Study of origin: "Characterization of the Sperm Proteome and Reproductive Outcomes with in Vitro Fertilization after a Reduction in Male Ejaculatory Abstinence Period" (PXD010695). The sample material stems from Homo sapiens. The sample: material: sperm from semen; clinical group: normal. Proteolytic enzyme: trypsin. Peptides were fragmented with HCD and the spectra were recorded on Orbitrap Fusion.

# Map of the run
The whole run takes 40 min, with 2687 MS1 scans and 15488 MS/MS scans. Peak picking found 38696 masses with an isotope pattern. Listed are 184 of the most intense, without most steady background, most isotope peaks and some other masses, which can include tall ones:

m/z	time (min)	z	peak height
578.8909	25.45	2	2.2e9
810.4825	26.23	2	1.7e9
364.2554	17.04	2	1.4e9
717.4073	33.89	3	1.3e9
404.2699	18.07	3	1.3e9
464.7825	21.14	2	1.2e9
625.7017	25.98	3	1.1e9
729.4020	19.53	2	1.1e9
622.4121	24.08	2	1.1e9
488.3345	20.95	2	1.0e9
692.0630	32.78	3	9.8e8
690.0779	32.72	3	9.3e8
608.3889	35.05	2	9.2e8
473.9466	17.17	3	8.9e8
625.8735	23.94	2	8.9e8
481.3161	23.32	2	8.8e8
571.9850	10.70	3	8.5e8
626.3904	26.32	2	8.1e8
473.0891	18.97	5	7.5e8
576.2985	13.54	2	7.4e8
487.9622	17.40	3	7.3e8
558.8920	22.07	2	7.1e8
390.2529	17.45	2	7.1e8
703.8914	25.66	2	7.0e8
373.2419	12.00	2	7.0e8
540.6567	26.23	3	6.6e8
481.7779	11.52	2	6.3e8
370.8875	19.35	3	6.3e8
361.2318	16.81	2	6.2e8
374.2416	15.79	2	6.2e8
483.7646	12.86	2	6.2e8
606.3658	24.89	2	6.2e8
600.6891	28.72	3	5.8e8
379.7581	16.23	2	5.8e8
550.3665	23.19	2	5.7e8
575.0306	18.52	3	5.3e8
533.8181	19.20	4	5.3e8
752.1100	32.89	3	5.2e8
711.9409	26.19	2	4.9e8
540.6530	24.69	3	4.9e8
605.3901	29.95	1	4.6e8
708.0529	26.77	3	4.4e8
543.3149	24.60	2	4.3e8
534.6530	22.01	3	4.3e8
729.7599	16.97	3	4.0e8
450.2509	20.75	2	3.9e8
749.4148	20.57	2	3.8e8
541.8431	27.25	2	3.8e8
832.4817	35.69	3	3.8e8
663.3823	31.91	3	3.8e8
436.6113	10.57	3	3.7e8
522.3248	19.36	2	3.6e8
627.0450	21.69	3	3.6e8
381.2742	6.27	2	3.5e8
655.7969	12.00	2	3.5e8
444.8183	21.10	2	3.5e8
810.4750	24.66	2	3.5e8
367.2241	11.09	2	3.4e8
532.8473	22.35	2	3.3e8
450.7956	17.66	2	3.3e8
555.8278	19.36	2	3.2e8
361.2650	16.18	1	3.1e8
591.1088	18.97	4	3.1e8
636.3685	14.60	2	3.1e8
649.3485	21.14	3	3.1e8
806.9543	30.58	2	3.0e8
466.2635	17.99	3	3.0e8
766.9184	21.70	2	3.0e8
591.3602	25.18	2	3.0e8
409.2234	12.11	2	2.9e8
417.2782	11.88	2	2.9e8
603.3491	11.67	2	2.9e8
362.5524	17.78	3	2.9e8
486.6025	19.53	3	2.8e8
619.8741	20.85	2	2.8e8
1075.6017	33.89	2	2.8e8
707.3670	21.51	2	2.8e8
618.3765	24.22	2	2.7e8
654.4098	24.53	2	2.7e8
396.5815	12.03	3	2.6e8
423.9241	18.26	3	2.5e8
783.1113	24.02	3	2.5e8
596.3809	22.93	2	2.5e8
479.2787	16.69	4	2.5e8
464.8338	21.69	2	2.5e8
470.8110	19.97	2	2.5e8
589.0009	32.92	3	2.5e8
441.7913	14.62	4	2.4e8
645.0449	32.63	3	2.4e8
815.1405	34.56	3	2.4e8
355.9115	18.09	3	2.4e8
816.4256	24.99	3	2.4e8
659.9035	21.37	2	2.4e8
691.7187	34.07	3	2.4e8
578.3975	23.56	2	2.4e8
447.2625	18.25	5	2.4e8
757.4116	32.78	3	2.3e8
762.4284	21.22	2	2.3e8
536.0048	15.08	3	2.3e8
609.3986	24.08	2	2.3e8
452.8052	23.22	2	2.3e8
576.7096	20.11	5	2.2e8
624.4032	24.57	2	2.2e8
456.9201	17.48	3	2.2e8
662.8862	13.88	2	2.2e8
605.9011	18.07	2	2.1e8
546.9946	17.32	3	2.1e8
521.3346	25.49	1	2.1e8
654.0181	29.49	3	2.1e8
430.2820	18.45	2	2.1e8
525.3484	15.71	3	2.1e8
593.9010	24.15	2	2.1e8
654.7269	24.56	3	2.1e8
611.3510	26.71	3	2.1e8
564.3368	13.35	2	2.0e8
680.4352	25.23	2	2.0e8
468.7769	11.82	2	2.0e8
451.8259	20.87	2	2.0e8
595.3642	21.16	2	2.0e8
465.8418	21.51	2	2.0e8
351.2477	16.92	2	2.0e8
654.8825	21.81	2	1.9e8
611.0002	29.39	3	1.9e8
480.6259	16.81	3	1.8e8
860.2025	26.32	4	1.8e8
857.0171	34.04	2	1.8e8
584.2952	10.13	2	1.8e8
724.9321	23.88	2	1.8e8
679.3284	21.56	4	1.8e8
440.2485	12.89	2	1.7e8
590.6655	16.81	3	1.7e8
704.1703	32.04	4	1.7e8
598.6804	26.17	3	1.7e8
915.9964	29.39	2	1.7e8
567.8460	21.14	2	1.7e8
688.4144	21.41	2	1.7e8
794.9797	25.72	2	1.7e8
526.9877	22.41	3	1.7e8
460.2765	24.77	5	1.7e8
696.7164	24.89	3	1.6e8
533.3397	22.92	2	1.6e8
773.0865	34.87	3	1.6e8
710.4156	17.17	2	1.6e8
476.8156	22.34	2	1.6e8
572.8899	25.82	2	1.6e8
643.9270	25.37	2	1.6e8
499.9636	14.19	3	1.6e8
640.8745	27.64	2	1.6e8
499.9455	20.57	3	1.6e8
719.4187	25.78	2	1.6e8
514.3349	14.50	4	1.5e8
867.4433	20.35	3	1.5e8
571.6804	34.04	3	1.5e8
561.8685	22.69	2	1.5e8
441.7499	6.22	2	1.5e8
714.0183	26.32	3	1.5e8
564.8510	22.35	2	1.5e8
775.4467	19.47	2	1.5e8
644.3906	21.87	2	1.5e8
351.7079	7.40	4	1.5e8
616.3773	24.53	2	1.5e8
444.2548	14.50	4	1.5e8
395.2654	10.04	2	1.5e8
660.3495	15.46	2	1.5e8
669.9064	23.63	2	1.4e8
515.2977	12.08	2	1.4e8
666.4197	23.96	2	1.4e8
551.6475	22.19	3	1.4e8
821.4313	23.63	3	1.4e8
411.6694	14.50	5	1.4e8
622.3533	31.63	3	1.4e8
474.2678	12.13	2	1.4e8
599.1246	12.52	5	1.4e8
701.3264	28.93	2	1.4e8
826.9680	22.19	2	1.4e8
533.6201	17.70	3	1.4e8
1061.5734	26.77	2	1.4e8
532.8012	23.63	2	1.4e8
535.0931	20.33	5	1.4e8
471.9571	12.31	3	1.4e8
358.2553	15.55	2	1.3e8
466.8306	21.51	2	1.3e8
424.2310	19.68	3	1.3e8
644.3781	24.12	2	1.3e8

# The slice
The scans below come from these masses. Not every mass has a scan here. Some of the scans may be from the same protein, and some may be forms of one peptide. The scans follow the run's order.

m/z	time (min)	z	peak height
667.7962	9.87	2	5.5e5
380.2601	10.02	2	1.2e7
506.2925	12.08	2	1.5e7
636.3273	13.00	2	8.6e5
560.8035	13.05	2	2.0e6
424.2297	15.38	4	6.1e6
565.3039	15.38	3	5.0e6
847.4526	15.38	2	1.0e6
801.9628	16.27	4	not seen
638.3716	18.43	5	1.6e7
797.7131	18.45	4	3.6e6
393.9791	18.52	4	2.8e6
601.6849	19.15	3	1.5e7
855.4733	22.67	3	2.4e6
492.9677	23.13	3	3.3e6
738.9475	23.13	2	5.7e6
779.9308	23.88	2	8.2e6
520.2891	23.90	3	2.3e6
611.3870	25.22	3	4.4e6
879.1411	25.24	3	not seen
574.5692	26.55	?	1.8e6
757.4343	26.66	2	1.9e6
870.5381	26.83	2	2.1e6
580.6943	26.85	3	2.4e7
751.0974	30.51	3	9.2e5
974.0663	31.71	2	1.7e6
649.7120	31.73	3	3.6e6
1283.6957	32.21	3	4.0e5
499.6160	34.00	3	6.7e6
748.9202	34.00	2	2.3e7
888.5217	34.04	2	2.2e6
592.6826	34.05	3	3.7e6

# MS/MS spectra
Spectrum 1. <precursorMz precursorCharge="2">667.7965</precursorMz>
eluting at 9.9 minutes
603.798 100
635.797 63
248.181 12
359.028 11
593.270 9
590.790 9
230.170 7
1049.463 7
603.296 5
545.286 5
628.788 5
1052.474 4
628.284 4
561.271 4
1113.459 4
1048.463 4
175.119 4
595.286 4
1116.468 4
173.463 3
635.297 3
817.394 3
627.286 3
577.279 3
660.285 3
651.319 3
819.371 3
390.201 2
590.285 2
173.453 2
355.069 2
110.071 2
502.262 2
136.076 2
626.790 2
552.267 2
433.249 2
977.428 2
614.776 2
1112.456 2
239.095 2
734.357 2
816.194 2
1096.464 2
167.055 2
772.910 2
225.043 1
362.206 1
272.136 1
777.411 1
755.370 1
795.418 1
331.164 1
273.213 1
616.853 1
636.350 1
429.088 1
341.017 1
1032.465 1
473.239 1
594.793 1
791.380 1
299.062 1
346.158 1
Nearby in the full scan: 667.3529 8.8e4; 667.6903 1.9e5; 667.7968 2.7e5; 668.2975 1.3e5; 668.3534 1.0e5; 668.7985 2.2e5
Fragment annotation:
y1 +R 175.119
y5 651.319
b1 +(+229.16)-C(+57.02) 390.201
y2-NH3 272.136
y6-CH4SO 734.357
b2-CH4SO 473.239
b5-CH4SO 819.371
a1 362.206
p-CH4SO 2+ 635.797
immonium Y 136.076
tag ion 230.170
Possible identities:
  (+229.16)-C(+57.02)M(+15.99)M(+15.99)AQYNR - very likely, 90%

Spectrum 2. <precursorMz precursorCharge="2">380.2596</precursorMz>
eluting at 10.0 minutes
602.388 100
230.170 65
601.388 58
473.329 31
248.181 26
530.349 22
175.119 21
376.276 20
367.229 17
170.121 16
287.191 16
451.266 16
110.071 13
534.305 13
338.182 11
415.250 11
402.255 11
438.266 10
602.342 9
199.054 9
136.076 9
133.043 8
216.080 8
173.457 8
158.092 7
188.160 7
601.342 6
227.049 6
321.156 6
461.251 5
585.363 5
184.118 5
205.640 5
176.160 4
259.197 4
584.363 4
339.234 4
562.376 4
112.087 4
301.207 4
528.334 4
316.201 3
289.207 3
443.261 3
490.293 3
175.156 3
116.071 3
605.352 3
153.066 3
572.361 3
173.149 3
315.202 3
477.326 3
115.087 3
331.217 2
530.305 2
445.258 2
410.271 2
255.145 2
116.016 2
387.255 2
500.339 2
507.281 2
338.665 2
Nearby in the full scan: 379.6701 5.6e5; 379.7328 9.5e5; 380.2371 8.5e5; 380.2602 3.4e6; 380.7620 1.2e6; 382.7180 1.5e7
Fragment annotation: -
Possible identities: no reliable match

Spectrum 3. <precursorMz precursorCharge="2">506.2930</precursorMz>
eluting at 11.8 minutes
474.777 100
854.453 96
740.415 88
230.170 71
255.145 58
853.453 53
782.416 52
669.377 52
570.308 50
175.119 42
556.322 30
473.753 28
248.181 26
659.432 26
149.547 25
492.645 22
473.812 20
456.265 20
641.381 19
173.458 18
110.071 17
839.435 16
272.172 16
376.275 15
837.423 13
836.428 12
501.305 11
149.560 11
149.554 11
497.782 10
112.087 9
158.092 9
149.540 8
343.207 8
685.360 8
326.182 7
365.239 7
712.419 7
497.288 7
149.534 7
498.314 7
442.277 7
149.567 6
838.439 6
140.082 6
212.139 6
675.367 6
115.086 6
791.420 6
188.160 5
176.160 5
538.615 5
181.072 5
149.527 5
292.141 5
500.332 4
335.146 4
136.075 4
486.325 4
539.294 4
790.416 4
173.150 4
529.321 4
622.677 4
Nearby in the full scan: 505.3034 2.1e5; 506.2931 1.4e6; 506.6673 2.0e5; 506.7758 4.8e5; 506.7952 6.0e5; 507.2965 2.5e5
Fragment annotation:
y1 +R 175.119
y2 +P 272.172
y3 +A 343.207
y4 +V 442.277
y5 +N 556.322
y6 +E 685.360
b2 +(+229.16)-PE 456.265
b3 +N 570.308
b4 +V 669.377
b5 +A 740.415
y1-NH3 158.092
y2-NH3 255.145
y3-NH3 326.182
y5-NH3 539.294
a4 641.381
a5 712.419
p-H2O 2+ 497.288
p-NH3 2+ 497.782
immonium R-NH3 112.087
tag ion 230.170
Possible identities:
  (+229.16)-PENVAPR - near certain, 99%

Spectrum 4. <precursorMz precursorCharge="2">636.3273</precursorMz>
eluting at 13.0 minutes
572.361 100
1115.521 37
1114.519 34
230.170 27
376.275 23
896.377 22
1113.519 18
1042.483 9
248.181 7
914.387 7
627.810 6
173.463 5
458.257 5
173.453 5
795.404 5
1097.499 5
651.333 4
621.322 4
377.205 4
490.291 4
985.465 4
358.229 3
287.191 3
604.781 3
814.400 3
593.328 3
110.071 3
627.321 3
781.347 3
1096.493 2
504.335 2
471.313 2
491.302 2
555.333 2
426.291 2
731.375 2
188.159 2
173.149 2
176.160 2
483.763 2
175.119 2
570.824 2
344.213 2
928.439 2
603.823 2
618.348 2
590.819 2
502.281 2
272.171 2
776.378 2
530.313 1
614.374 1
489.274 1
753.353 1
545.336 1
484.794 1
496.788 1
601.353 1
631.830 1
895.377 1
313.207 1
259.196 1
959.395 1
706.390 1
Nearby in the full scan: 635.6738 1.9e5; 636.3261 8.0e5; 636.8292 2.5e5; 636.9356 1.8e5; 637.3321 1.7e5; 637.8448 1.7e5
Fragment annotation:
y1 +K(+229.16) 376.275
y2 +D 491.302
y3 +C(+57.02) 651.333
y4 +Y 814.400
y5 +N 928.439
y6 +G 985.465
b1 +(+229.16)-G 287.191
b2 +G 344.213
b3 +N 458.257
b4 +Y 621.322
b5 +C(+57.02) 781.347
b6 +D 896.377
a1 259.196
a4 593.328
a5 753.353
p-H2O 2+ 627.321
p-NH3 2+ 627.810
tag ion 230.170
Possible identities:
  (+229.16)-GGNYC(+57.02)DK(+229.16) - near certain, 99%

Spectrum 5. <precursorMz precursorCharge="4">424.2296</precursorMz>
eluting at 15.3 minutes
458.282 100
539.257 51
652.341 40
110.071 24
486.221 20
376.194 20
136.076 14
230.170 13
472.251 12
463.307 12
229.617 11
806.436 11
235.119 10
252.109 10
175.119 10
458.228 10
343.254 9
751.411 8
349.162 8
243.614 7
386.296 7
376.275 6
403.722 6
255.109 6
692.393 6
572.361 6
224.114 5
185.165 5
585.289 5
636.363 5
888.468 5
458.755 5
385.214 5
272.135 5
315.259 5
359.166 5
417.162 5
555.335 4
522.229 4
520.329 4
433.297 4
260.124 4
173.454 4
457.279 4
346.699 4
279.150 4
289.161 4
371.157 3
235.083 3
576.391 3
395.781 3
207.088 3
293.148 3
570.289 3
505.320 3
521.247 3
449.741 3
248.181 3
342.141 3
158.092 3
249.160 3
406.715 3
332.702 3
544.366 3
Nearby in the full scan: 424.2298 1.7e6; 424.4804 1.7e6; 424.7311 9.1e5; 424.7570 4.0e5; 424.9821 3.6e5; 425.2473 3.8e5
Fragment annotation:
y1 +R 175.119
y2 +N 289.161
y3 +S 376.194
y4 +Y 539.257
y5 +L 652.341
y6 +V 751.411
y7 +H 888.468
y9 2+ +HN 570.289
b1 +(+229.16)-L 343.254
b2 +D 458.282
b3 +P 555.335
b4 +H 692.393
b4 2+ 346.699
b5 +N 806.436
b5 2+ 403.722
b6 2+ +H 472.251
y1-NH3 158.092
y2-NH3 272.135
y3-NH3 359.166
y4-H2O 521.247
y4-NH3 522.229
a1 315.259
internal-HN-CO 224.114
internal-PH 235.119
internal-HN 252.109
internal-PHN 349.162
internal-PHNH 486.221
internal-PHNHV 585.289
immonium H 110.071
immonium Y 136.076
tag ion 230.170
Possible identities:
  (+229.16)-LDPHNHVLYSNR - near certain, 99%

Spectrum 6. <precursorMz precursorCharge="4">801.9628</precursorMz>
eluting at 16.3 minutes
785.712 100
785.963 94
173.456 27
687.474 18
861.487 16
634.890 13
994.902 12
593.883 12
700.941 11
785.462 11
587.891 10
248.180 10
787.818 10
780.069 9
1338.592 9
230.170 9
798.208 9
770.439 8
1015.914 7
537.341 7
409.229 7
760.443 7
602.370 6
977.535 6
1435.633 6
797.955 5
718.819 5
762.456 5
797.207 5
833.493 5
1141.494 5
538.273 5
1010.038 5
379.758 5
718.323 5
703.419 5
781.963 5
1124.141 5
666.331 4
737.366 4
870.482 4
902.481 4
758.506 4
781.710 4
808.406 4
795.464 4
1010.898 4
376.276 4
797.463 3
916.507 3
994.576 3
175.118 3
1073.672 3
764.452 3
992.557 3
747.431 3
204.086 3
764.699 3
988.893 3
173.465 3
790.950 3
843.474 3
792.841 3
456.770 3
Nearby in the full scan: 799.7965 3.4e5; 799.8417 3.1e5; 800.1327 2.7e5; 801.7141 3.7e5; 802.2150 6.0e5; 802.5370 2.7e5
Fragment annotation:
y1 +K(+229.16) 376.276
y5 1073.672
y5 2+ 537.341
y6 2+ +L 593.883
y11 2+ 902.481
b4 2+ 587.891
b6 2+ +PE 700.941
y11-CH4SO 2+ 870.482
p-CH4SO 4+ 785.712
p-H2O 4+ 797.207
tag ion 230.170
p-CH4SO 4+ isotope 785.963
p-H2O 4+ isotope 797.463
Possible identities:
  (+229.16)-K(+229.16)ETK(+229.16)PEPM(+15.99)EEDLPENK(+229.16)K(+229.16) via the M+1 peak - likely, 80%

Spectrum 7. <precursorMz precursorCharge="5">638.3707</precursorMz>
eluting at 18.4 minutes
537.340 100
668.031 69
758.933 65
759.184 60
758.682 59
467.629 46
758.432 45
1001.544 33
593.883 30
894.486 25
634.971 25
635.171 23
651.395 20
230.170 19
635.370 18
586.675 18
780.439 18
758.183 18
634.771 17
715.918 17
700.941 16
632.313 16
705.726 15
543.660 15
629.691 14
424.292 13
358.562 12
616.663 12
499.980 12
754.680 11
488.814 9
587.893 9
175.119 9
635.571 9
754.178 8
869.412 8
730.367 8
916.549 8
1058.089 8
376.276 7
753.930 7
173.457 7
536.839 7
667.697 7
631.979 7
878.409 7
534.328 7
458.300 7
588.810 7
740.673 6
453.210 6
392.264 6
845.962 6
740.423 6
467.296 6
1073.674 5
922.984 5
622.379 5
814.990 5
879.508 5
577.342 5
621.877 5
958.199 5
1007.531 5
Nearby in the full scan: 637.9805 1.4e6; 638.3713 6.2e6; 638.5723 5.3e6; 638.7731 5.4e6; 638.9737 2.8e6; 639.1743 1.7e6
Fragment annotation:
y1 +K(+229.16) 376.276
y3 2+ +NK(+229.16) 424.292
y4 2+ +E 488.814
y5 +P 1073.674
y5 2+ 537.340
y5 3+ 358.562
y6 2+ +L 593.883
y7 2+ +D 651.395
y8 2+ +E 715.918
y9 2+ +E 780.439
y10 2+ +M 845.962
y11 2+ +P 894.486
y13 2+ +PE 1007.531
b4 2+ 587.893
b4 3+ 392.264
b6 2+ +PE 700.941
b6 3+ 467.629
b7 3+ +P 499.980
b8 2+ +M 814.990
b8 3+ 543.660
b9 2+ +E 879.508
b9 3+ 586.675
b10 3+ +E 629.691
b11 2+ +D 1001.544
b11 3+ 668.031
b12 2+ +L 1058.089
b12 3+ 705.726
p-H2O 5+ 634.771
p-NH3 5+ 634.971
tag ion 230.170
p-NH3 5+ isotope 635.171
p-NH3 5+ 2nd isotope 635.370
p-NH3 5+ 3rd isotope 635.571
Possible identities:
  (+229.16)-K(+229.16)ETK(+229.16)PEPMEEDLPENK(+229.16)K(+229.16) - near certain, 99%

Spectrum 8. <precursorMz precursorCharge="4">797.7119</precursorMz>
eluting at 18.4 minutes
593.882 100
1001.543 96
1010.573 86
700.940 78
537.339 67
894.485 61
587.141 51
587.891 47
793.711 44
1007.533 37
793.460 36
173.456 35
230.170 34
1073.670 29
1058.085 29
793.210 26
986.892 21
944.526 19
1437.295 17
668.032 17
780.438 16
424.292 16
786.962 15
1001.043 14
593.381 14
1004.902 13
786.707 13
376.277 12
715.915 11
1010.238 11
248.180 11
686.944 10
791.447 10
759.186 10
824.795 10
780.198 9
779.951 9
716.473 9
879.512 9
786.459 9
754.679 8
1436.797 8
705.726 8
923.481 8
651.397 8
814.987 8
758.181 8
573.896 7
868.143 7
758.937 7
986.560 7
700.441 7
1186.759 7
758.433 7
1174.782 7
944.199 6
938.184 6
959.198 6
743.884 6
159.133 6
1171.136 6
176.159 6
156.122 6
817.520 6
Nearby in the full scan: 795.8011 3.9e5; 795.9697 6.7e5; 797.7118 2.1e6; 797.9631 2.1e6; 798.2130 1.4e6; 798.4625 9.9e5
Same neutral mass as scan 7, in a different charge state and at about the same time. Recurring here: that scan's y5, y5 2+, y6 2+, y7 2+, y8 2+, y9 2+, y11 2+ and y13 2+.
Fragment annotation:
y1 +K(+229.16) 376.277
y3 2+ +NK(+229.16) 424.292
y5 +PE 1073.670
y5 2+ 537.339
y6 +L 1186.759
y6 2+ 593.882
y7 2+ +D 651.397
y8 2+ +E 715.915
y9 2+ +E 780.438
y11 2+ +PM 894.485
y13 2+ +PE 1007.533
y15 3+ +TK(+229.16) 824.795
b2 +(+229.16)-K(+229.16)E 716.473
b3 +T 817.520
b4 +K(+229.16) 1174.782
b4 2+ 587.891
b6 2+ +PE 700.940
b8 2+ +PM 814.987
b9 2+ +E 879.512
b11 2+ +ED 1001.543
b11 3+ 668.032
b12 2+ +L 1058.085
b12 3+ 705.726
b14 2+ +PE 1171.136
b16 3+ +NK(+229.16) 938.184
p-H2O 4+ 793.210
p-NH3 4+ 793.460
tag ion 230.170
p-NH3 4+ isotope 793.711
Possible identities:
  (+229.16)-K(+229.16)ETK(+229.16)PEPMEEDLPENK(+229.16)K(+229.16) - near certain, 99%

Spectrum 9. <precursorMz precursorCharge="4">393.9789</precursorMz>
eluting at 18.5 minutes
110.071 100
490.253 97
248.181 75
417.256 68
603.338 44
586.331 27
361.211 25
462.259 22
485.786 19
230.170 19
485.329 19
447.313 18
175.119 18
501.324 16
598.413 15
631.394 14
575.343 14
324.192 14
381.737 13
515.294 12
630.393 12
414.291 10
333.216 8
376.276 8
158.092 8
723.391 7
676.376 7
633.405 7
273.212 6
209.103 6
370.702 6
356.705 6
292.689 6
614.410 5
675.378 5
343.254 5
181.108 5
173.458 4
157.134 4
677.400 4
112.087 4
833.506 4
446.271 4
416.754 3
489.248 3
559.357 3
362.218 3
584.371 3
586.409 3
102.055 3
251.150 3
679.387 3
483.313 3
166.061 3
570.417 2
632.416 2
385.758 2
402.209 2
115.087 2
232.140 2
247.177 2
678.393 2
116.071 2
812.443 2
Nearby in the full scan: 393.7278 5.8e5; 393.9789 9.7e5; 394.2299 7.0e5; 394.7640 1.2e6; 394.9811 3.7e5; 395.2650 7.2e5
Fragment annotation: -
Possible identities: none found

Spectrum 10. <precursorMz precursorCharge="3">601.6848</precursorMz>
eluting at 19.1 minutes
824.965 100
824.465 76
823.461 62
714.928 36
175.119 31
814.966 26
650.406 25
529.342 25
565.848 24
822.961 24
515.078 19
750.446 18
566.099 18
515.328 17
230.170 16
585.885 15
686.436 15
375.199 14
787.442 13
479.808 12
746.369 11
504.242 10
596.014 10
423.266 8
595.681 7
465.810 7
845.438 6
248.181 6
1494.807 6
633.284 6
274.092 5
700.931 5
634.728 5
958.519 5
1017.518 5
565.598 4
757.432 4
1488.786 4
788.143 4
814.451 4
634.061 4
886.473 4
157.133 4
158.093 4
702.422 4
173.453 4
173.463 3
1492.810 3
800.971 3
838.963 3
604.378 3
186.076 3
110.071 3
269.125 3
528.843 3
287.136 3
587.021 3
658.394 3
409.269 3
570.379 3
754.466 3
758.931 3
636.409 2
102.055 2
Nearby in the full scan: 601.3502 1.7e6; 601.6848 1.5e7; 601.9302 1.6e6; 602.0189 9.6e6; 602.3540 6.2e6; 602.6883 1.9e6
Fragment annotation:
y1 +R 175.119
y3 +AE 375.199
y4 +E 504.242
y5 +E 633.284
y6 +I 746.369
y7 +V 845.438
y8 +L 958.519
y9 2+ +K(+229.16) 658.394
y11 2+ +SN 758.931
b4 2+ 423.266
b5 2+ +L 479.808
b6 2+ +V 529.342
b7 2+ +I 585.885
b8 2+ +E 650.406
b9 2+ +E 714.928
b10 2+ +A 750.446
b11 2+ +E 814.966
y1-NH3 158.093
y2-NH3 287.136
p-H2O 3+ 595.681
p-NH3 3+ 596.014
immonium E 102.055
tag ion 230.170
Possible identities:
  (+229.16)-GSNK(+229.16)LVIEEAER - near certain, 99%

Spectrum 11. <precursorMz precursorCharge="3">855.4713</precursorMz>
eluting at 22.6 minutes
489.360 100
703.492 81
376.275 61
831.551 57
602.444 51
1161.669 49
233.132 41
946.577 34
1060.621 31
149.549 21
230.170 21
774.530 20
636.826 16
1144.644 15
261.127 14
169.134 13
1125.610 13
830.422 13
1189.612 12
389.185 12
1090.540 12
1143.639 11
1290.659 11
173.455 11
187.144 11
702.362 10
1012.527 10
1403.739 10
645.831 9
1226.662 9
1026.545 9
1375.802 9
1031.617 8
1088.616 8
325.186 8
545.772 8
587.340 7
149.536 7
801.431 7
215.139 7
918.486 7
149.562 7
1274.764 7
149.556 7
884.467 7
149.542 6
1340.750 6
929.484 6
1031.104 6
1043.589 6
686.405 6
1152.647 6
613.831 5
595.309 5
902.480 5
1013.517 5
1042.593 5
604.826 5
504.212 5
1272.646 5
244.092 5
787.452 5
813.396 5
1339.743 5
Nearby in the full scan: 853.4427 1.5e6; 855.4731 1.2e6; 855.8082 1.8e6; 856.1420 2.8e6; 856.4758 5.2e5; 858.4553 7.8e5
Fragment annotation:
y1 +K(+229.16) 376.275
y2 +L 489.360
y3 +I 602.444
y4 +T 703.492
y5 +A 774.530
y6 +G 831.551
y7 +D 946.577
y8 +N 1060.621
y9 +T 1161.669
y10 +I 1274.764
y11 +T 1375.802
y16 2+ 1031.104
y17 2+ +D 1088.616
y18 2+ +Q 1152.647
b2 +M(+15.99)I 261.127
b3 +Q 389.185
b4 +D 504.212
b6 +GK(+229.16) 918.486
b8 +GD 1090.540
b8 2+ 545.772
b9 +V 1189.612
b9 2+ 595.309
b10 +T 1290.659
b10 2+ 645.831
b11 +I 1403.739
y8-NH3 1043.589
y9-NH3 1144.644
b3-CH4SO 325.186
b8-CH4SO 1026.545
b9-CH4SO 1125.610
b10-CH4SO 1226.662
b10-H2O 1272.646
b10-H2O 2+ 636.826
b11-CH4SO 1339.743
a2 233.132
internal-TI-CO 187.144
internal-TI 215.139
internal-QD 244.092
internal-DGK(+229.16)G 587.340
tag ion 230.170
b11-CH4SO isotope 1340.750
Possible identities:
  M(+15.99)IQDGK(+229.16)GDVTITNDGATILK(+229.16) - near certain, 99%

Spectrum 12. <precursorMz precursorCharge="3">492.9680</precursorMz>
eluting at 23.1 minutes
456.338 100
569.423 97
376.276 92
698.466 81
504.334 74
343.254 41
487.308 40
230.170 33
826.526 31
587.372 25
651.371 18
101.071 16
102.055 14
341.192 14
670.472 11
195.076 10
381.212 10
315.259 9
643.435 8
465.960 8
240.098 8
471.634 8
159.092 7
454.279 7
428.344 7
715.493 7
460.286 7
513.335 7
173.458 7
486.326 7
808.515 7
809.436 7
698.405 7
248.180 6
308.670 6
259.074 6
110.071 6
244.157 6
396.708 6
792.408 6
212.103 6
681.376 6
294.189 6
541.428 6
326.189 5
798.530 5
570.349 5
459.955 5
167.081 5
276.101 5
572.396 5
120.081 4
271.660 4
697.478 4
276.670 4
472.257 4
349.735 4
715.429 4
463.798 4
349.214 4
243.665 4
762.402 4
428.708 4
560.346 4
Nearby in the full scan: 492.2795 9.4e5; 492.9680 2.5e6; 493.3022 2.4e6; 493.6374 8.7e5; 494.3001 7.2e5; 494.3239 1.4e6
Fragment annotation:
y1 +K(+229.16) 376.276
y2 +Q 504.334
y3 +M(+15.99) 651.371
y3 2+ 326.189
y6 3+ +LEQ 341.192
b1 +(+229.16)-L 343.254
b2 +I 456.338
b3 +L 569.423
b4 +E 698.466
b5 +Q 826.526
y2-H2O 486.326
y2-NH3 487.308
y2-NH3 2+ 244.157
y3-CH4SO 587.372
y3-CH4SO 2+ 294.189
y4-CH4SO 715.429
y4-NH3 762.402
b5-H2O 808.515
a1 315.259
a2 428.344
a3 541.428
a4 670.472
a5 798.530
p-CH4SO 3+ 471.634
internal-QM(+15.99) 276.101
immonium Q 101.071
immonium E 102.055
tag ion 230.170
Possible identities:
  (+229.16)-LILEQM(+15.99)QK(+229.16) - near certain, 99%

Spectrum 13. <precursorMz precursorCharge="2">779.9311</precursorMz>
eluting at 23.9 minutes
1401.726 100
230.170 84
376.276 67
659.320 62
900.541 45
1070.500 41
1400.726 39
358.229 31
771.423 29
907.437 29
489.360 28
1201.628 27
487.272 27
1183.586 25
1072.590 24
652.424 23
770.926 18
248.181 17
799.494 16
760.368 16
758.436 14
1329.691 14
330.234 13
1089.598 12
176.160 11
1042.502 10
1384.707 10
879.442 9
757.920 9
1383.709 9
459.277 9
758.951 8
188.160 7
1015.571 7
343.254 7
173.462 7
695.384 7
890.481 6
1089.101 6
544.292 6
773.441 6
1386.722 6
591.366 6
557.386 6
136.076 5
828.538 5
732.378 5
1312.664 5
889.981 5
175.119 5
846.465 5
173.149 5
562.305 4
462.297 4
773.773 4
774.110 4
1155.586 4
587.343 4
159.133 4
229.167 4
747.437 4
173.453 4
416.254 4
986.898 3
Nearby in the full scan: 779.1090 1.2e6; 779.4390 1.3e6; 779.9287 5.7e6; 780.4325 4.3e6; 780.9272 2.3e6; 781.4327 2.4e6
Fragment annotation:
y1 +K(+229.16) 376.276
y2 +I 489.360
y3 +Y 652.424
y4 +F 799.494
y5 +T 900.541
y6 +D 1015.571
y7 +G 1072.590
y8 +E 1201.628
b1 +(+229.16)-Q 358.229
b2 +E 487.272
b3 +G 544.292
b4 +D 659.320
b5 +T 760.368
b6 +F 907.437
b7 +Y 1070.500
b8 +I 1183.586
a1 330.234
a2 459.277
a5 732.378
a6 879.442
a7 1042.502
a8 1155.586
p-H2O 2+ 770.926
p-NH3 2+ 771.423
immonium Y 136.076
tag ion 230.170
Possible identities:
  (+229.16)-QEGDTFYIK(+229.16) - near certain, 99%

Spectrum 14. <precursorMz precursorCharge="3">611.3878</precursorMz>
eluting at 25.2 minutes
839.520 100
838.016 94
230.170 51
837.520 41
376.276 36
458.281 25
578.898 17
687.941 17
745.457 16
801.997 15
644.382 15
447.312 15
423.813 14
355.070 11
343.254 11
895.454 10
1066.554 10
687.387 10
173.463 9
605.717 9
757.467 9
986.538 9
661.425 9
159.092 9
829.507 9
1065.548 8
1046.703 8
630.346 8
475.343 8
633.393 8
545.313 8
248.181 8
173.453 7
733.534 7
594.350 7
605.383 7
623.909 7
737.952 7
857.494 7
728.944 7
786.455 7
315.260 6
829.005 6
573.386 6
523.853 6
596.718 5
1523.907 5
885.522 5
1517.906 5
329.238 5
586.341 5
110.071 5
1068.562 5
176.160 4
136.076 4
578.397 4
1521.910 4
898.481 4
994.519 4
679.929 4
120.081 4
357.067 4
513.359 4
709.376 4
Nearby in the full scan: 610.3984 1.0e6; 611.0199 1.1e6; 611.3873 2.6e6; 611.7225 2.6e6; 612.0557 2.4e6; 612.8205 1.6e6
Fragment annotation:
y1 +K(+229.16) 376.276
y2 +K(+229.16) 733.534
y3 2+ +L 423.813
y5 +AE 1046.703
y5 2+ 523.853
y6 2+ +V 573.386
y7 2+ +T 623.909
y8 2+ +Q 687.941
y9 2+ +D 745.457
b1 +(+229.16)-L 343.254
b2 +D 458.281
b3 +Q 586.341
b4 +T 687.387
b5 +V 786.455
b6 +A 857.494
b7 +E 986.538
b9 2+ +LK(+229.16) 728.944
a1 315.260
p-H2O 3+ 605.383
p-NH3 3+ 605.717
tag ion 230.170
Possible identities:
  (+229.16)-LDQTVAELK(+229.16)K(+229.16) - near certain, 99%

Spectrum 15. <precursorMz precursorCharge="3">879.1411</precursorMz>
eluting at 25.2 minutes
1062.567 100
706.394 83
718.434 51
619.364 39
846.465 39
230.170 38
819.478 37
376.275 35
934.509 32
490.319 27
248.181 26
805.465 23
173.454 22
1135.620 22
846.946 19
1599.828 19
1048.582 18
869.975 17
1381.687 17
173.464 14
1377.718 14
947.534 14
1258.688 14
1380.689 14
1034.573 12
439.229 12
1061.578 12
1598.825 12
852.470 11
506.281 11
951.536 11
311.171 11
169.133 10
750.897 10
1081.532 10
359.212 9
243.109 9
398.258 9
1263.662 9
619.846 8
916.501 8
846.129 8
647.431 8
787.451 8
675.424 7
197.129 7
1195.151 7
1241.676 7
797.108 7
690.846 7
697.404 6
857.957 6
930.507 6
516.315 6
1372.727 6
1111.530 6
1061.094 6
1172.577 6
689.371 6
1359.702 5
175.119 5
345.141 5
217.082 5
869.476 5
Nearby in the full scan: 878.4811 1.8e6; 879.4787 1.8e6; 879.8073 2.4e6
Fragment annotation:
y1 +K(+229.16) 376.275
y2 +N 490.319
y4 +SE 706.394
y5 +I 819.478
y6 +Q 947.534
y7 +T 1048.582
y8 +S 1135.620
y10 +NQ 1377.718
b1 +(+229.16)-E 359.212
b2 +F 506.281
b3 +L 619.364
b4 +V 718.434
b5 +S 805.465
b6 +E 934.509
b7 +Q 1062.567
b9 +PV 1258.688
b10 +N 1372.727
y6-NH3 930.507
y10-H2O 1359.702
b5-H2O 787.451
b6-H2O 916.501
a7 1034.573
internal-PV-CO 169.133
internal-PV 197.129
internal-SE 217.082
internal-NQ 243.109
internal-PVN 311.171
internal-SEQ 345.141
internal-QPVN 439.229
tag ion 230.170
Possible identities:
  (+229.16)-EFLVSEQPVNQSTQISENK(+229.16) - near certain, 99%

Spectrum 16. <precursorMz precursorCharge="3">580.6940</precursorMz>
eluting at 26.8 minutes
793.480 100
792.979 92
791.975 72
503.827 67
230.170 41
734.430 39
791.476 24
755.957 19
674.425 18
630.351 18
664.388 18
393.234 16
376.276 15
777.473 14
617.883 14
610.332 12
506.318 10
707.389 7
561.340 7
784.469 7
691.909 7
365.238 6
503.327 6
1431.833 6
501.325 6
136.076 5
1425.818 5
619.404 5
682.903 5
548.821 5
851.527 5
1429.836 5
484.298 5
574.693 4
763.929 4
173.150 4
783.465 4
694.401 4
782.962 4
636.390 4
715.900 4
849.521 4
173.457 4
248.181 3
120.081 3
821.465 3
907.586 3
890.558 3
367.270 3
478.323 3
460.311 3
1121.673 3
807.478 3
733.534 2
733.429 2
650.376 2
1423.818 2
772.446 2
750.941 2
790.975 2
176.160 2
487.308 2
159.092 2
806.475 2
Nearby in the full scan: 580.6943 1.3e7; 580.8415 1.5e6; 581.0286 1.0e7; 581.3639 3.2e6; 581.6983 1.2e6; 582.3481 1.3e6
Fragment annotation:
y1 +K(+229.16) 376.276
y2 +K(+229.16) 733.534
y2 2+ 367.270
y3 2+ +W 460.311
y4 2+ +S 503.827
y5 +D 1121.673
y5 2+ 561.340
y6 2+ +L 617.883
y7 2+ +I 674.425
b1 +(+229.16)-Y 393.234
b2 +I 506.318
b3 +L 619.404
b4 +D 734.430
b5 +S 821.465
b7 2+ +WK(+229.16) 682.903
a1 365.238
a2 478.323
p-H2O 3+ 574.693
immonium Y 136.076
immonium W 159.092
tag ion 230.170
Possible identities:
  (+229.16)-YILDSWK(+229.16)K(+229.16) - near certain, 99%

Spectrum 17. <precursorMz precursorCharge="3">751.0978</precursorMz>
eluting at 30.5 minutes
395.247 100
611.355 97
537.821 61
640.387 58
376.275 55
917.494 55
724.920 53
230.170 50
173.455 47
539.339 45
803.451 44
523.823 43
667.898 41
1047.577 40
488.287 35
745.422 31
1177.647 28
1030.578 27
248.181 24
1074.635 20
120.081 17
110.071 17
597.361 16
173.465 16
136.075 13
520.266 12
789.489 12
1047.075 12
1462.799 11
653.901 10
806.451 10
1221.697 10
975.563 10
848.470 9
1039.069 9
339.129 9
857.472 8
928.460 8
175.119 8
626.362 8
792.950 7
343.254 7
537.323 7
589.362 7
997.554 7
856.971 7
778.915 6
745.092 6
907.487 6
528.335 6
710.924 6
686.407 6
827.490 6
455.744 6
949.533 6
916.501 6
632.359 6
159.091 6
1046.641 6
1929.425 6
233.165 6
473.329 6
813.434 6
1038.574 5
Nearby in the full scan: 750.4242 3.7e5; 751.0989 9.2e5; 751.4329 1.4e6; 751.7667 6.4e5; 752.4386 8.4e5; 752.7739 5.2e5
Fragment annotation:
y1 +K(+229.16) 376.275
y2 +Y 539.339
y3 +T 640.387
y4 +Y 803.451
y5 +N 917.494
y6 +L 1030.578
y7 +F 1177.647
y9 +WV 1462.799
b3 +(+229.16)-SK(+229.16)D 789.489
b3 2+ 395.247
b4 +W 975.563
b4 2+ 488.287
b5 +V 1074.635
b5 2+ 537.821
b6 +F 1221.697
b6 2+ 611.355
b7 2+ +L 667.898
b8 2+ +N 724.920
b9 2+ +Y 806.451
b10 2+ +T 856.971
a5 1046.641
p-H2O 3+ 745.092
p-NH3 3+ 745.422
immonium F 120.081
immonium Y 136.075
immonium W 159.091
tag ion 230.170
b10 2+ isotope 857.472
Possible identities:
  (+229.16)-SK(+229.16)DWVFLNYTYK(+229.16) - near certain, 99%

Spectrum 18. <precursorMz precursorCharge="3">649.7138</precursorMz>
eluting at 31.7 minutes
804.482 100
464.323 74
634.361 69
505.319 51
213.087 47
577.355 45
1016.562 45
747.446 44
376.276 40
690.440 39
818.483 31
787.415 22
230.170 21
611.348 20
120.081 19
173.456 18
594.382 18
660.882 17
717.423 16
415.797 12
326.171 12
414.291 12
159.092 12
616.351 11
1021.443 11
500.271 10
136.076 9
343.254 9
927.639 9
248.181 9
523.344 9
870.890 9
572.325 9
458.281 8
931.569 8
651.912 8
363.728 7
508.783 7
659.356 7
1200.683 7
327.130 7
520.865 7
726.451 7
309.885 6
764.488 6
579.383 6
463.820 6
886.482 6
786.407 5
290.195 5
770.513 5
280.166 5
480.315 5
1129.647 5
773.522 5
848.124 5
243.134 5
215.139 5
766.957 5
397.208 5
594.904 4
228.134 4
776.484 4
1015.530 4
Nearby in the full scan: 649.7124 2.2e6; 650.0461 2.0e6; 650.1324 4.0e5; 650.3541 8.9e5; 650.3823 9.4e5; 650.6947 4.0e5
Fragment annotation:
y1 +K(+229.16) 376.276
y2 +E 505.319
y3 +E 634.361
y4 +L 747.446
y5 +A 818.483
y6 +L 931.569
y8 2+ +PD 572.325
b1 +(+229.16)-L 343.254
b2 +A 414.291
b3 +Y 577.355
b4 +I 690.440
b5 +N 804.482
b7 +PD 1016.562
b8 +L 1129.647
b9 +A 1200.683
y3-H2O 616.351
a5 776.484
internal-PD 213.087
internal-LE-CO 215.139
internal-IN 228.134
internal-LE 243.134
internal-PDL 326.171
internal-NPD 327.130
internal-PDLA 397.208
immonium Y 136.076
tag ion 230.170
Possible identities:
  (+229.16)-LAYINPDLALEEK(+229.16) - near certain, 99%

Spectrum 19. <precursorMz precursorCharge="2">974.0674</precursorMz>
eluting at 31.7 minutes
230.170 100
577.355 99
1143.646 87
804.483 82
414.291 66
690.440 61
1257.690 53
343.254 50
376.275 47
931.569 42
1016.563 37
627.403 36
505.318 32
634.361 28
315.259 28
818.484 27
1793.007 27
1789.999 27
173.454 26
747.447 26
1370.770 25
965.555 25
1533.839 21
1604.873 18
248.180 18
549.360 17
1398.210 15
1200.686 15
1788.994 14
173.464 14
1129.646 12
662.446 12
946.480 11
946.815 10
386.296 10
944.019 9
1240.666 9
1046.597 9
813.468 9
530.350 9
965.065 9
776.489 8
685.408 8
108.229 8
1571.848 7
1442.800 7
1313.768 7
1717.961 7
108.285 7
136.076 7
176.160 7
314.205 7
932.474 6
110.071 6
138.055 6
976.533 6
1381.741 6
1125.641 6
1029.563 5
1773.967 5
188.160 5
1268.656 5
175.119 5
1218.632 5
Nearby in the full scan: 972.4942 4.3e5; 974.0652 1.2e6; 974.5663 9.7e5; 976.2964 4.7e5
The same neutral mass as scan 18, in a different charge state and at about the same time. Recurring here: scan 18's b8, b9, y1, y2, y3, y4, y5 and y6.
Fragment annotation:
y1 +K(+229.16) 376.275
y2 +E 505.318
y3 +E 634.361
y4 +L 747.447
y5 +A 818.484
y6 +L 931.569
y7 +D 1046.597
y8 +P 1143.646
y9 +N 1257.690
y10 +I 1370.770
y11 +Y 1533.839
y12 +A 1604.873
b1 +(+229.16)-L 343.254
b2 +A 414.291
b3 +Y 577.355
b4 +I 690.440
b5 +N 804.483
b7 +PD 1016.563
b8 +L 1129.646
b9 +A 1200.686
b10 +L 1313.768
b11 +E 1442.800
b12 +E 1571.848
y7-NH3 1029.563
y8-H2O 1125.641
y9-NH3 1240.666
a1 315.259
a2 386.296
a3 549.360
a4 662.446
a5 776.489
p-H2O 2+ 965.065
p-NH3 2+ 965.555
immonium Y 136.076
tag ion 230.170
Possible identities:
  (+229.16)-LAYINPDLALEEK(+229.16) - near certain, 99%

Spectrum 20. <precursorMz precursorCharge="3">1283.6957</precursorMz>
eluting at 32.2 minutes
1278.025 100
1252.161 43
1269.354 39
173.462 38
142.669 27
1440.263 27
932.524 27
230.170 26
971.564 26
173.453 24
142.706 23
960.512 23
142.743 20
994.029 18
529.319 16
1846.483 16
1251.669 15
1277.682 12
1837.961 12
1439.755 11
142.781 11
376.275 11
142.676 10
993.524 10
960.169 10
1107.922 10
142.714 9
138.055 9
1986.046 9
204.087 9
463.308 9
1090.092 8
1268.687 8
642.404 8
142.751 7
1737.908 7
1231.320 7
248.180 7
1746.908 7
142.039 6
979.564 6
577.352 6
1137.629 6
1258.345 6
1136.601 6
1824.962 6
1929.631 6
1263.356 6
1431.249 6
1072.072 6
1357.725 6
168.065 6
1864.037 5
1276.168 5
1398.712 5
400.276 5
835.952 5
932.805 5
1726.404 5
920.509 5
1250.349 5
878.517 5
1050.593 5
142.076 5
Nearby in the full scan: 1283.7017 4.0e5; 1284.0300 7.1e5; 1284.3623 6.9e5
Fragment annotation:
y1 +K(+229.16) 376.275
y2 +S 463.308
y3 +N 577.352
y6 +TSL 878.517
y7 +T 979.564
y8 +A 1050.593
y9 +S 1137.629
y10 +N 1251.669
y15 1864.037
y15 2+ 932.524
y18 2+ +LSD 1090.092
y24 2+ 1439.755
b2 +(+229.16)-GI 400.276
b3 +E 529.319
b4 +I 642.404
b7 +LTD 971.564
b13 2+ 835.952
b16 +LSD 1986.046
b16 2+ 993.524
y24-NH3 2+ 1431.249
p-H2O 3+ 1277.682
p-NH3 3+ 1278.025
tag ion 230.170
b16 2+ isotope 994.029
y24 2+ isotope 1440.263
Possible identities:
  (+229.16)-GIEILTDMSRPVELSDRETLLNSATTSLNSK(+229.16) - very likely, 90%

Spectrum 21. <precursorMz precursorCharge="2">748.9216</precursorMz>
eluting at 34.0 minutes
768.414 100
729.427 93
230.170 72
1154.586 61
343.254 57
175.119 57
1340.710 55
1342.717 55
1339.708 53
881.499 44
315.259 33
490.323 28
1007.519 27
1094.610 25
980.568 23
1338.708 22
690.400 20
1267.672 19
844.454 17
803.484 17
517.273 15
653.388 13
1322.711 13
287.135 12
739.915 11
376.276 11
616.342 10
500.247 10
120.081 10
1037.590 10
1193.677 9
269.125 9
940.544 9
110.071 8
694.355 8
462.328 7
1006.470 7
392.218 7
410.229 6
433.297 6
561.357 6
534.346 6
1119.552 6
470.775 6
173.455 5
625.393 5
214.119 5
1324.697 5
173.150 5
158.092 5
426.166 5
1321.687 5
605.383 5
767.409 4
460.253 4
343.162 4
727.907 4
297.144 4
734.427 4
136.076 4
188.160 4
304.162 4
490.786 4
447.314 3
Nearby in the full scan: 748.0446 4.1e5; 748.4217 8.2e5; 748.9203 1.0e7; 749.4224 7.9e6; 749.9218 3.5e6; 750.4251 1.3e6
Fragment annotation:
y1 +R 175.119
y2 +E 304.162
y4 +GV 460.253
y5 +G 517.273
y6 +V 616.342
y7 +L 729.427
y8 +D 844.454
y9 +Y 1007.519
y10 +F 1154.586
b1 +(+229.16)-L 343.254
b2 +F 490.323
b3 +Y 653.388
b4 +D 768.414
b5 +L 881.499
b6 +V 980.568
b7 +G 1037.590
b8 +G 1094.610
b9 +V 1193.677
b10 +E 1322.711
y1-NH3 158.092
y2-NH3 287.135
y5-NH3 500.247
a1 315.259
a2 462.328
a3 625.393
p-H2O 2+ 739.915
internal-VGG 214.119
internal-GGVE 343.162
internal-FYD 426.166
immonium F 120.081
immonium Y 136.076
tag ion 230.170
Possible identities:
  (+229.16)-LFYDLVGGVER - near certain, 99%

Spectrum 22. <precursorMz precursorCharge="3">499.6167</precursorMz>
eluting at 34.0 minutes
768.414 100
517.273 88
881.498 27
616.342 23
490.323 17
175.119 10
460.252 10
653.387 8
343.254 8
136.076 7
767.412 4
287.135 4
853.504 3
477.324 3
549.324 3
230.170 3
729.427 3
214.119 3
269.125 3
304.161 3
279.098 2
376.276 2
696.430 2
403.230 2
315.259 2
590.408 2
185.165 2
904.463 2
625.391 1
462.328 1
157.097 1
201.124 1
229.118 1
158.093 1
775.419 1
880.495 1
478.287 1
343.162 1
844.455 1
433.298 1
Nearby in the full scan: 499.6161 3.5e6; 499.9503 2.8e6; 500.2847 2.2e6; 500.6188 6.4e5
The same neutral mass as scan 21, in a different charge state and at about the same time. The peaks in common include scan 21's b5, y1, y2, y4, y5, y6, y7 and y8.
Fragment annotation:
y1 +R 175.119
y2 +E 304.161
y3 +V 403.230
y4 +G 460.252
y5 +G 517.273
y6 +V 616.342
y7 +L 729.427
y8 +D 844.455
b1 +(+229.16)-L 343.254
b2 +F 490.323
b3 +Y 653.387
b4 +D 768.414
b5 +L 881.498
y1-NH3 158.093
y2-NH3 287.135
a1 315.259
a2 462.328
a3 625.391
a5 853.504
internal-VG 157.097
internal-DL-CO 201.124
internal-VGG 214.119
internal-DL 229.118
internal-YD 279.098
internal-GGVE 343.162
immonium Y 136.076
tag ion 230.170
Possible identities:
  (+229.16)-LFYDLVGGVER - near certain, 99%

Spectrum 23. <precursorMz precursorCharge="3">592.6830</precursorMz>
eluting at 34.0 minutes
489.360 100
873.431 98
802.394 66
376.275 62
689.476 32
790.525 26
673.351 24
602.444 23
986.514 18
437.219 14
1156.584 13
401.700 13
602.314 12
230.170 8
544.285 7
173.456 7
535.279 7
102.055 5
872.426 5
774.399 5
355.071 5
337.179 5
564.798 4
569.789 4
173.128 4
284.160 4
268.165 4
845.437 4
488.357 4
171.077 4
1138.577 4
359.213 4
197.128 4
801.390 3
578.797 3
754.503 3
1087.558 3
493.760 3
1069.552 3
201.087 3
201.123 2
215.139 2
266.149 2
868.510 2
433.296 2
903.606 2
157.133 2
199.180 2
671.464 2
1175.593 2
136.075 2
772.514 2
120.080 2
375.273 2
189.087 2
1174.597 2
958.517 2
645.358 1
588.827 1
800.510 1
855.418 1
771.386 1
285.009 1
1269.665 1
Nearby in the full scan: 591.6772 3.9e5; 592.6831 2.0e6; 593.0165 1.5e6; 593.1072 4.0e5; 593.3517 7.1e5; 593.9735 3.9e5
Fragment annotation:
y1 +K(+229.16) 376.275
y2 +I 489.360
y3 +L 602.444
y4 +S 689.476
y5 +T 790.525
y6 +L 903.606
b1 +(+229.16)-E 359.213
b3 +WG 602.314
b4 +A 673.351
b5 +E 802.394
b6 +A 873.431
b7 +L 986.514
b8 +T 1087.558
b9 +S 1174.597
y4-H2O 671.464
y5-H2O 772.514
b6-H2O 855.418
b8-H2O 1069.552
b9-H2O 1156.584
b10-H2O 1269.665
a4 645.358
a5 774.399
a6 845.437
a7 958.517
internal-TS-H2O 171.077
internal-SL-CO 173.128
internal-TS 189.087
internal-LT-H2O 197.128
internal-AE 201.087
internal-SL 201.123
internal-LT 215.139
immonium E 102.055
tag ion 230.170
b9 isotope 1175.593
Possible identities:
  (+229.16)-EWGAEALTSLIK(+229.16) - near certain, 99%

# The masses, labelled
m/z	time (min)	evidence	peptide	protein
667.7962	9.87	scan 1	(+229.16)-C(+57.02)M(+15.99)M(+15.99)AQYNR	STIP1
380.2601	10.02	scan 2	unlabelled	-
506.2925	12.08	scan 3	(+229.16)-PENVAPR	CCT4
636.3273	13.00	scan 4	(+229.16)-GGNYC(+57.02)DK(+229.16)	CRYBG3
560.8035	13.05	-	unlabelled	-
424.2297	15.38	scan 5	(+229.16)-LDPHNHVLYSNR	STIP1
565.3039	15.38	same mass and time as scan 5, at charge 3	(+229.16)-LDPHNHVLYSNR	STIP1
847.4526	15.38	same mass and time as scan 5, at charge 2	(+229.16)-LDPHNHVLYSNR	STIP1
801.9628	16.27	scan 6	(+229.16)-K(+229.16)ETK(+229.16)PEPM(+15.99)EEDLPENK(+229.16)K(+229.16) via the M+1 peak (uncertain)	STIP1, if the peptide is right
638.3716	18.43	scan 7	(+229.16)-K(+229.16)ETK(+229.16)PEPMEEDLPENK(+229.16)K(+229.16)	STIP1
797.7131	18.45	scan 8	(+229.16)-K(+229.16)ETK(+229.16)PEPMEEDLPENK(+229.16)K(+229.16)	STIP1
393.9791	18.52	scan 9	unlabelled	-
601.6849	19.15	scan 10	(+229.16)-GSNK(+229.16)LVIEEAER	CCT4
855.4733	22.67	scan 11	M(+15.99)IQDGK(+229.16)GDVTITNDGATILK(+229.16)	CCT4
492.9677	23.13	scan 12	(+229.16)-LILEQM(+15.99)QK(+229.16)	STIP1
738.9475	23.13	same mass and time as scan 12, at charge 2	(+229.16)-LILEQM(+15.99)QK(+229.16)	STIP1
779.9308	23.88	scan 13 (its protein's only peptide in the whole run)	(+229.16)-QEGDTFYIK(+229.16)	CRABP2 (rests on one peptide)
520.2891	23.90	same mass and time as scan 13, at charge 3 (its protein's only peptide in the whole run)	(+229.16)-QEGDTFYIK(+229.16)	CRABP2 (rests on one peptide)
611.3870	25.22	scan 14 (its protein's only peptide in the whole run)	(+229.16)-LDQTVAELK(+229.16)K(+229.16)	TBCEL (rests on one peptide)
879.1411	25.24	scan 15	(+229.16)-EFLVSEQPVNQSTQISENK(+229.16)	CRYBG3
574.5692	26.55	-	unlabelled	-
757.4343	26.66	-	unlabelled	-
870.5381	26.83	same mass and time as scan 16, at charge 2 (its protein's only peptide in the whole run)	(+229.16)-YILDSWK(+229.16)K(+229.16)	IRGC (rests on one peptide)
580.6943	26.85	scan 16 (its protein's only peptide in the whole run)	(+229.16)-YILDSWK(+229.16)K(+229.16)	IRGC (rests on one peptide)
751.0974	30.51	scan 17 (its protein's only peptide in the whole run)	(+229.16)-SK(+229.16)DWVFLNYTYK(+229.16)	STK38L (rests on one peptide)
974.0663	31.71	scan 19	(+229.16)-LAYINPDLALEEK(+229.16)	STIP1
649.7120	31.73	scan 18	(+229.16)-LAYINPDLALEEK(+229.16)	STIP1
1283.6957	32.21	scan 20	(+229.16)-GIEILTDMSRPVELSDRETLLNSATTSLNSK(+229.16)	CCT4
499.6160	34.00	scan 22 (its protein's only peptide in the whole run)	(+229.16)-LFYDLVGGVER	CLXN (rests on one peptide)
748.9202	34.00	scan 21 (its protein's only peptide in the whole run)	(+229.16)-LFYDLVGGVER	CLXN (rests on one peptide)
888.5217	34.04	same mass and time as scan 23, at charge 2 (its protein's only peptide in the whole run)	(+229.16)-EWGAEALTSLIK(+229.16)	MON2 (rests on one peptide)
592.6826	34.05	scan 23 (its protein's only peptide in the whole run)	(+229.16)-EWGAEALTSLIK(+229.16)	MON2 (rests on one peptide)

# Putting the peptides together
- Scans 1, 5, 7, 8, 12, 18 and 19: 5 peptides of Stress-induced-phosphoprotein 1 (STIP1, P31948). These scans cover residues 33-44, 207-223, 352-364, 471-478 and 506-513 of its 543 residues. Scan 6 may belong here too.
- Scans 3, 10, 11 and 20: 4 peptides of T-complex protein 1 subunit delta (CCT4, P50991). These scans cover residues 2-8, 60-79, 144-174 and 392-403 of its 539 residues.
- Scans 4 and 15: 2 peptides of Very large A-kinase anchor protein (CRYBG3, Q68DQ2). These scans cover residues 1357-1375 and 2942-2948 of its 2970 residues.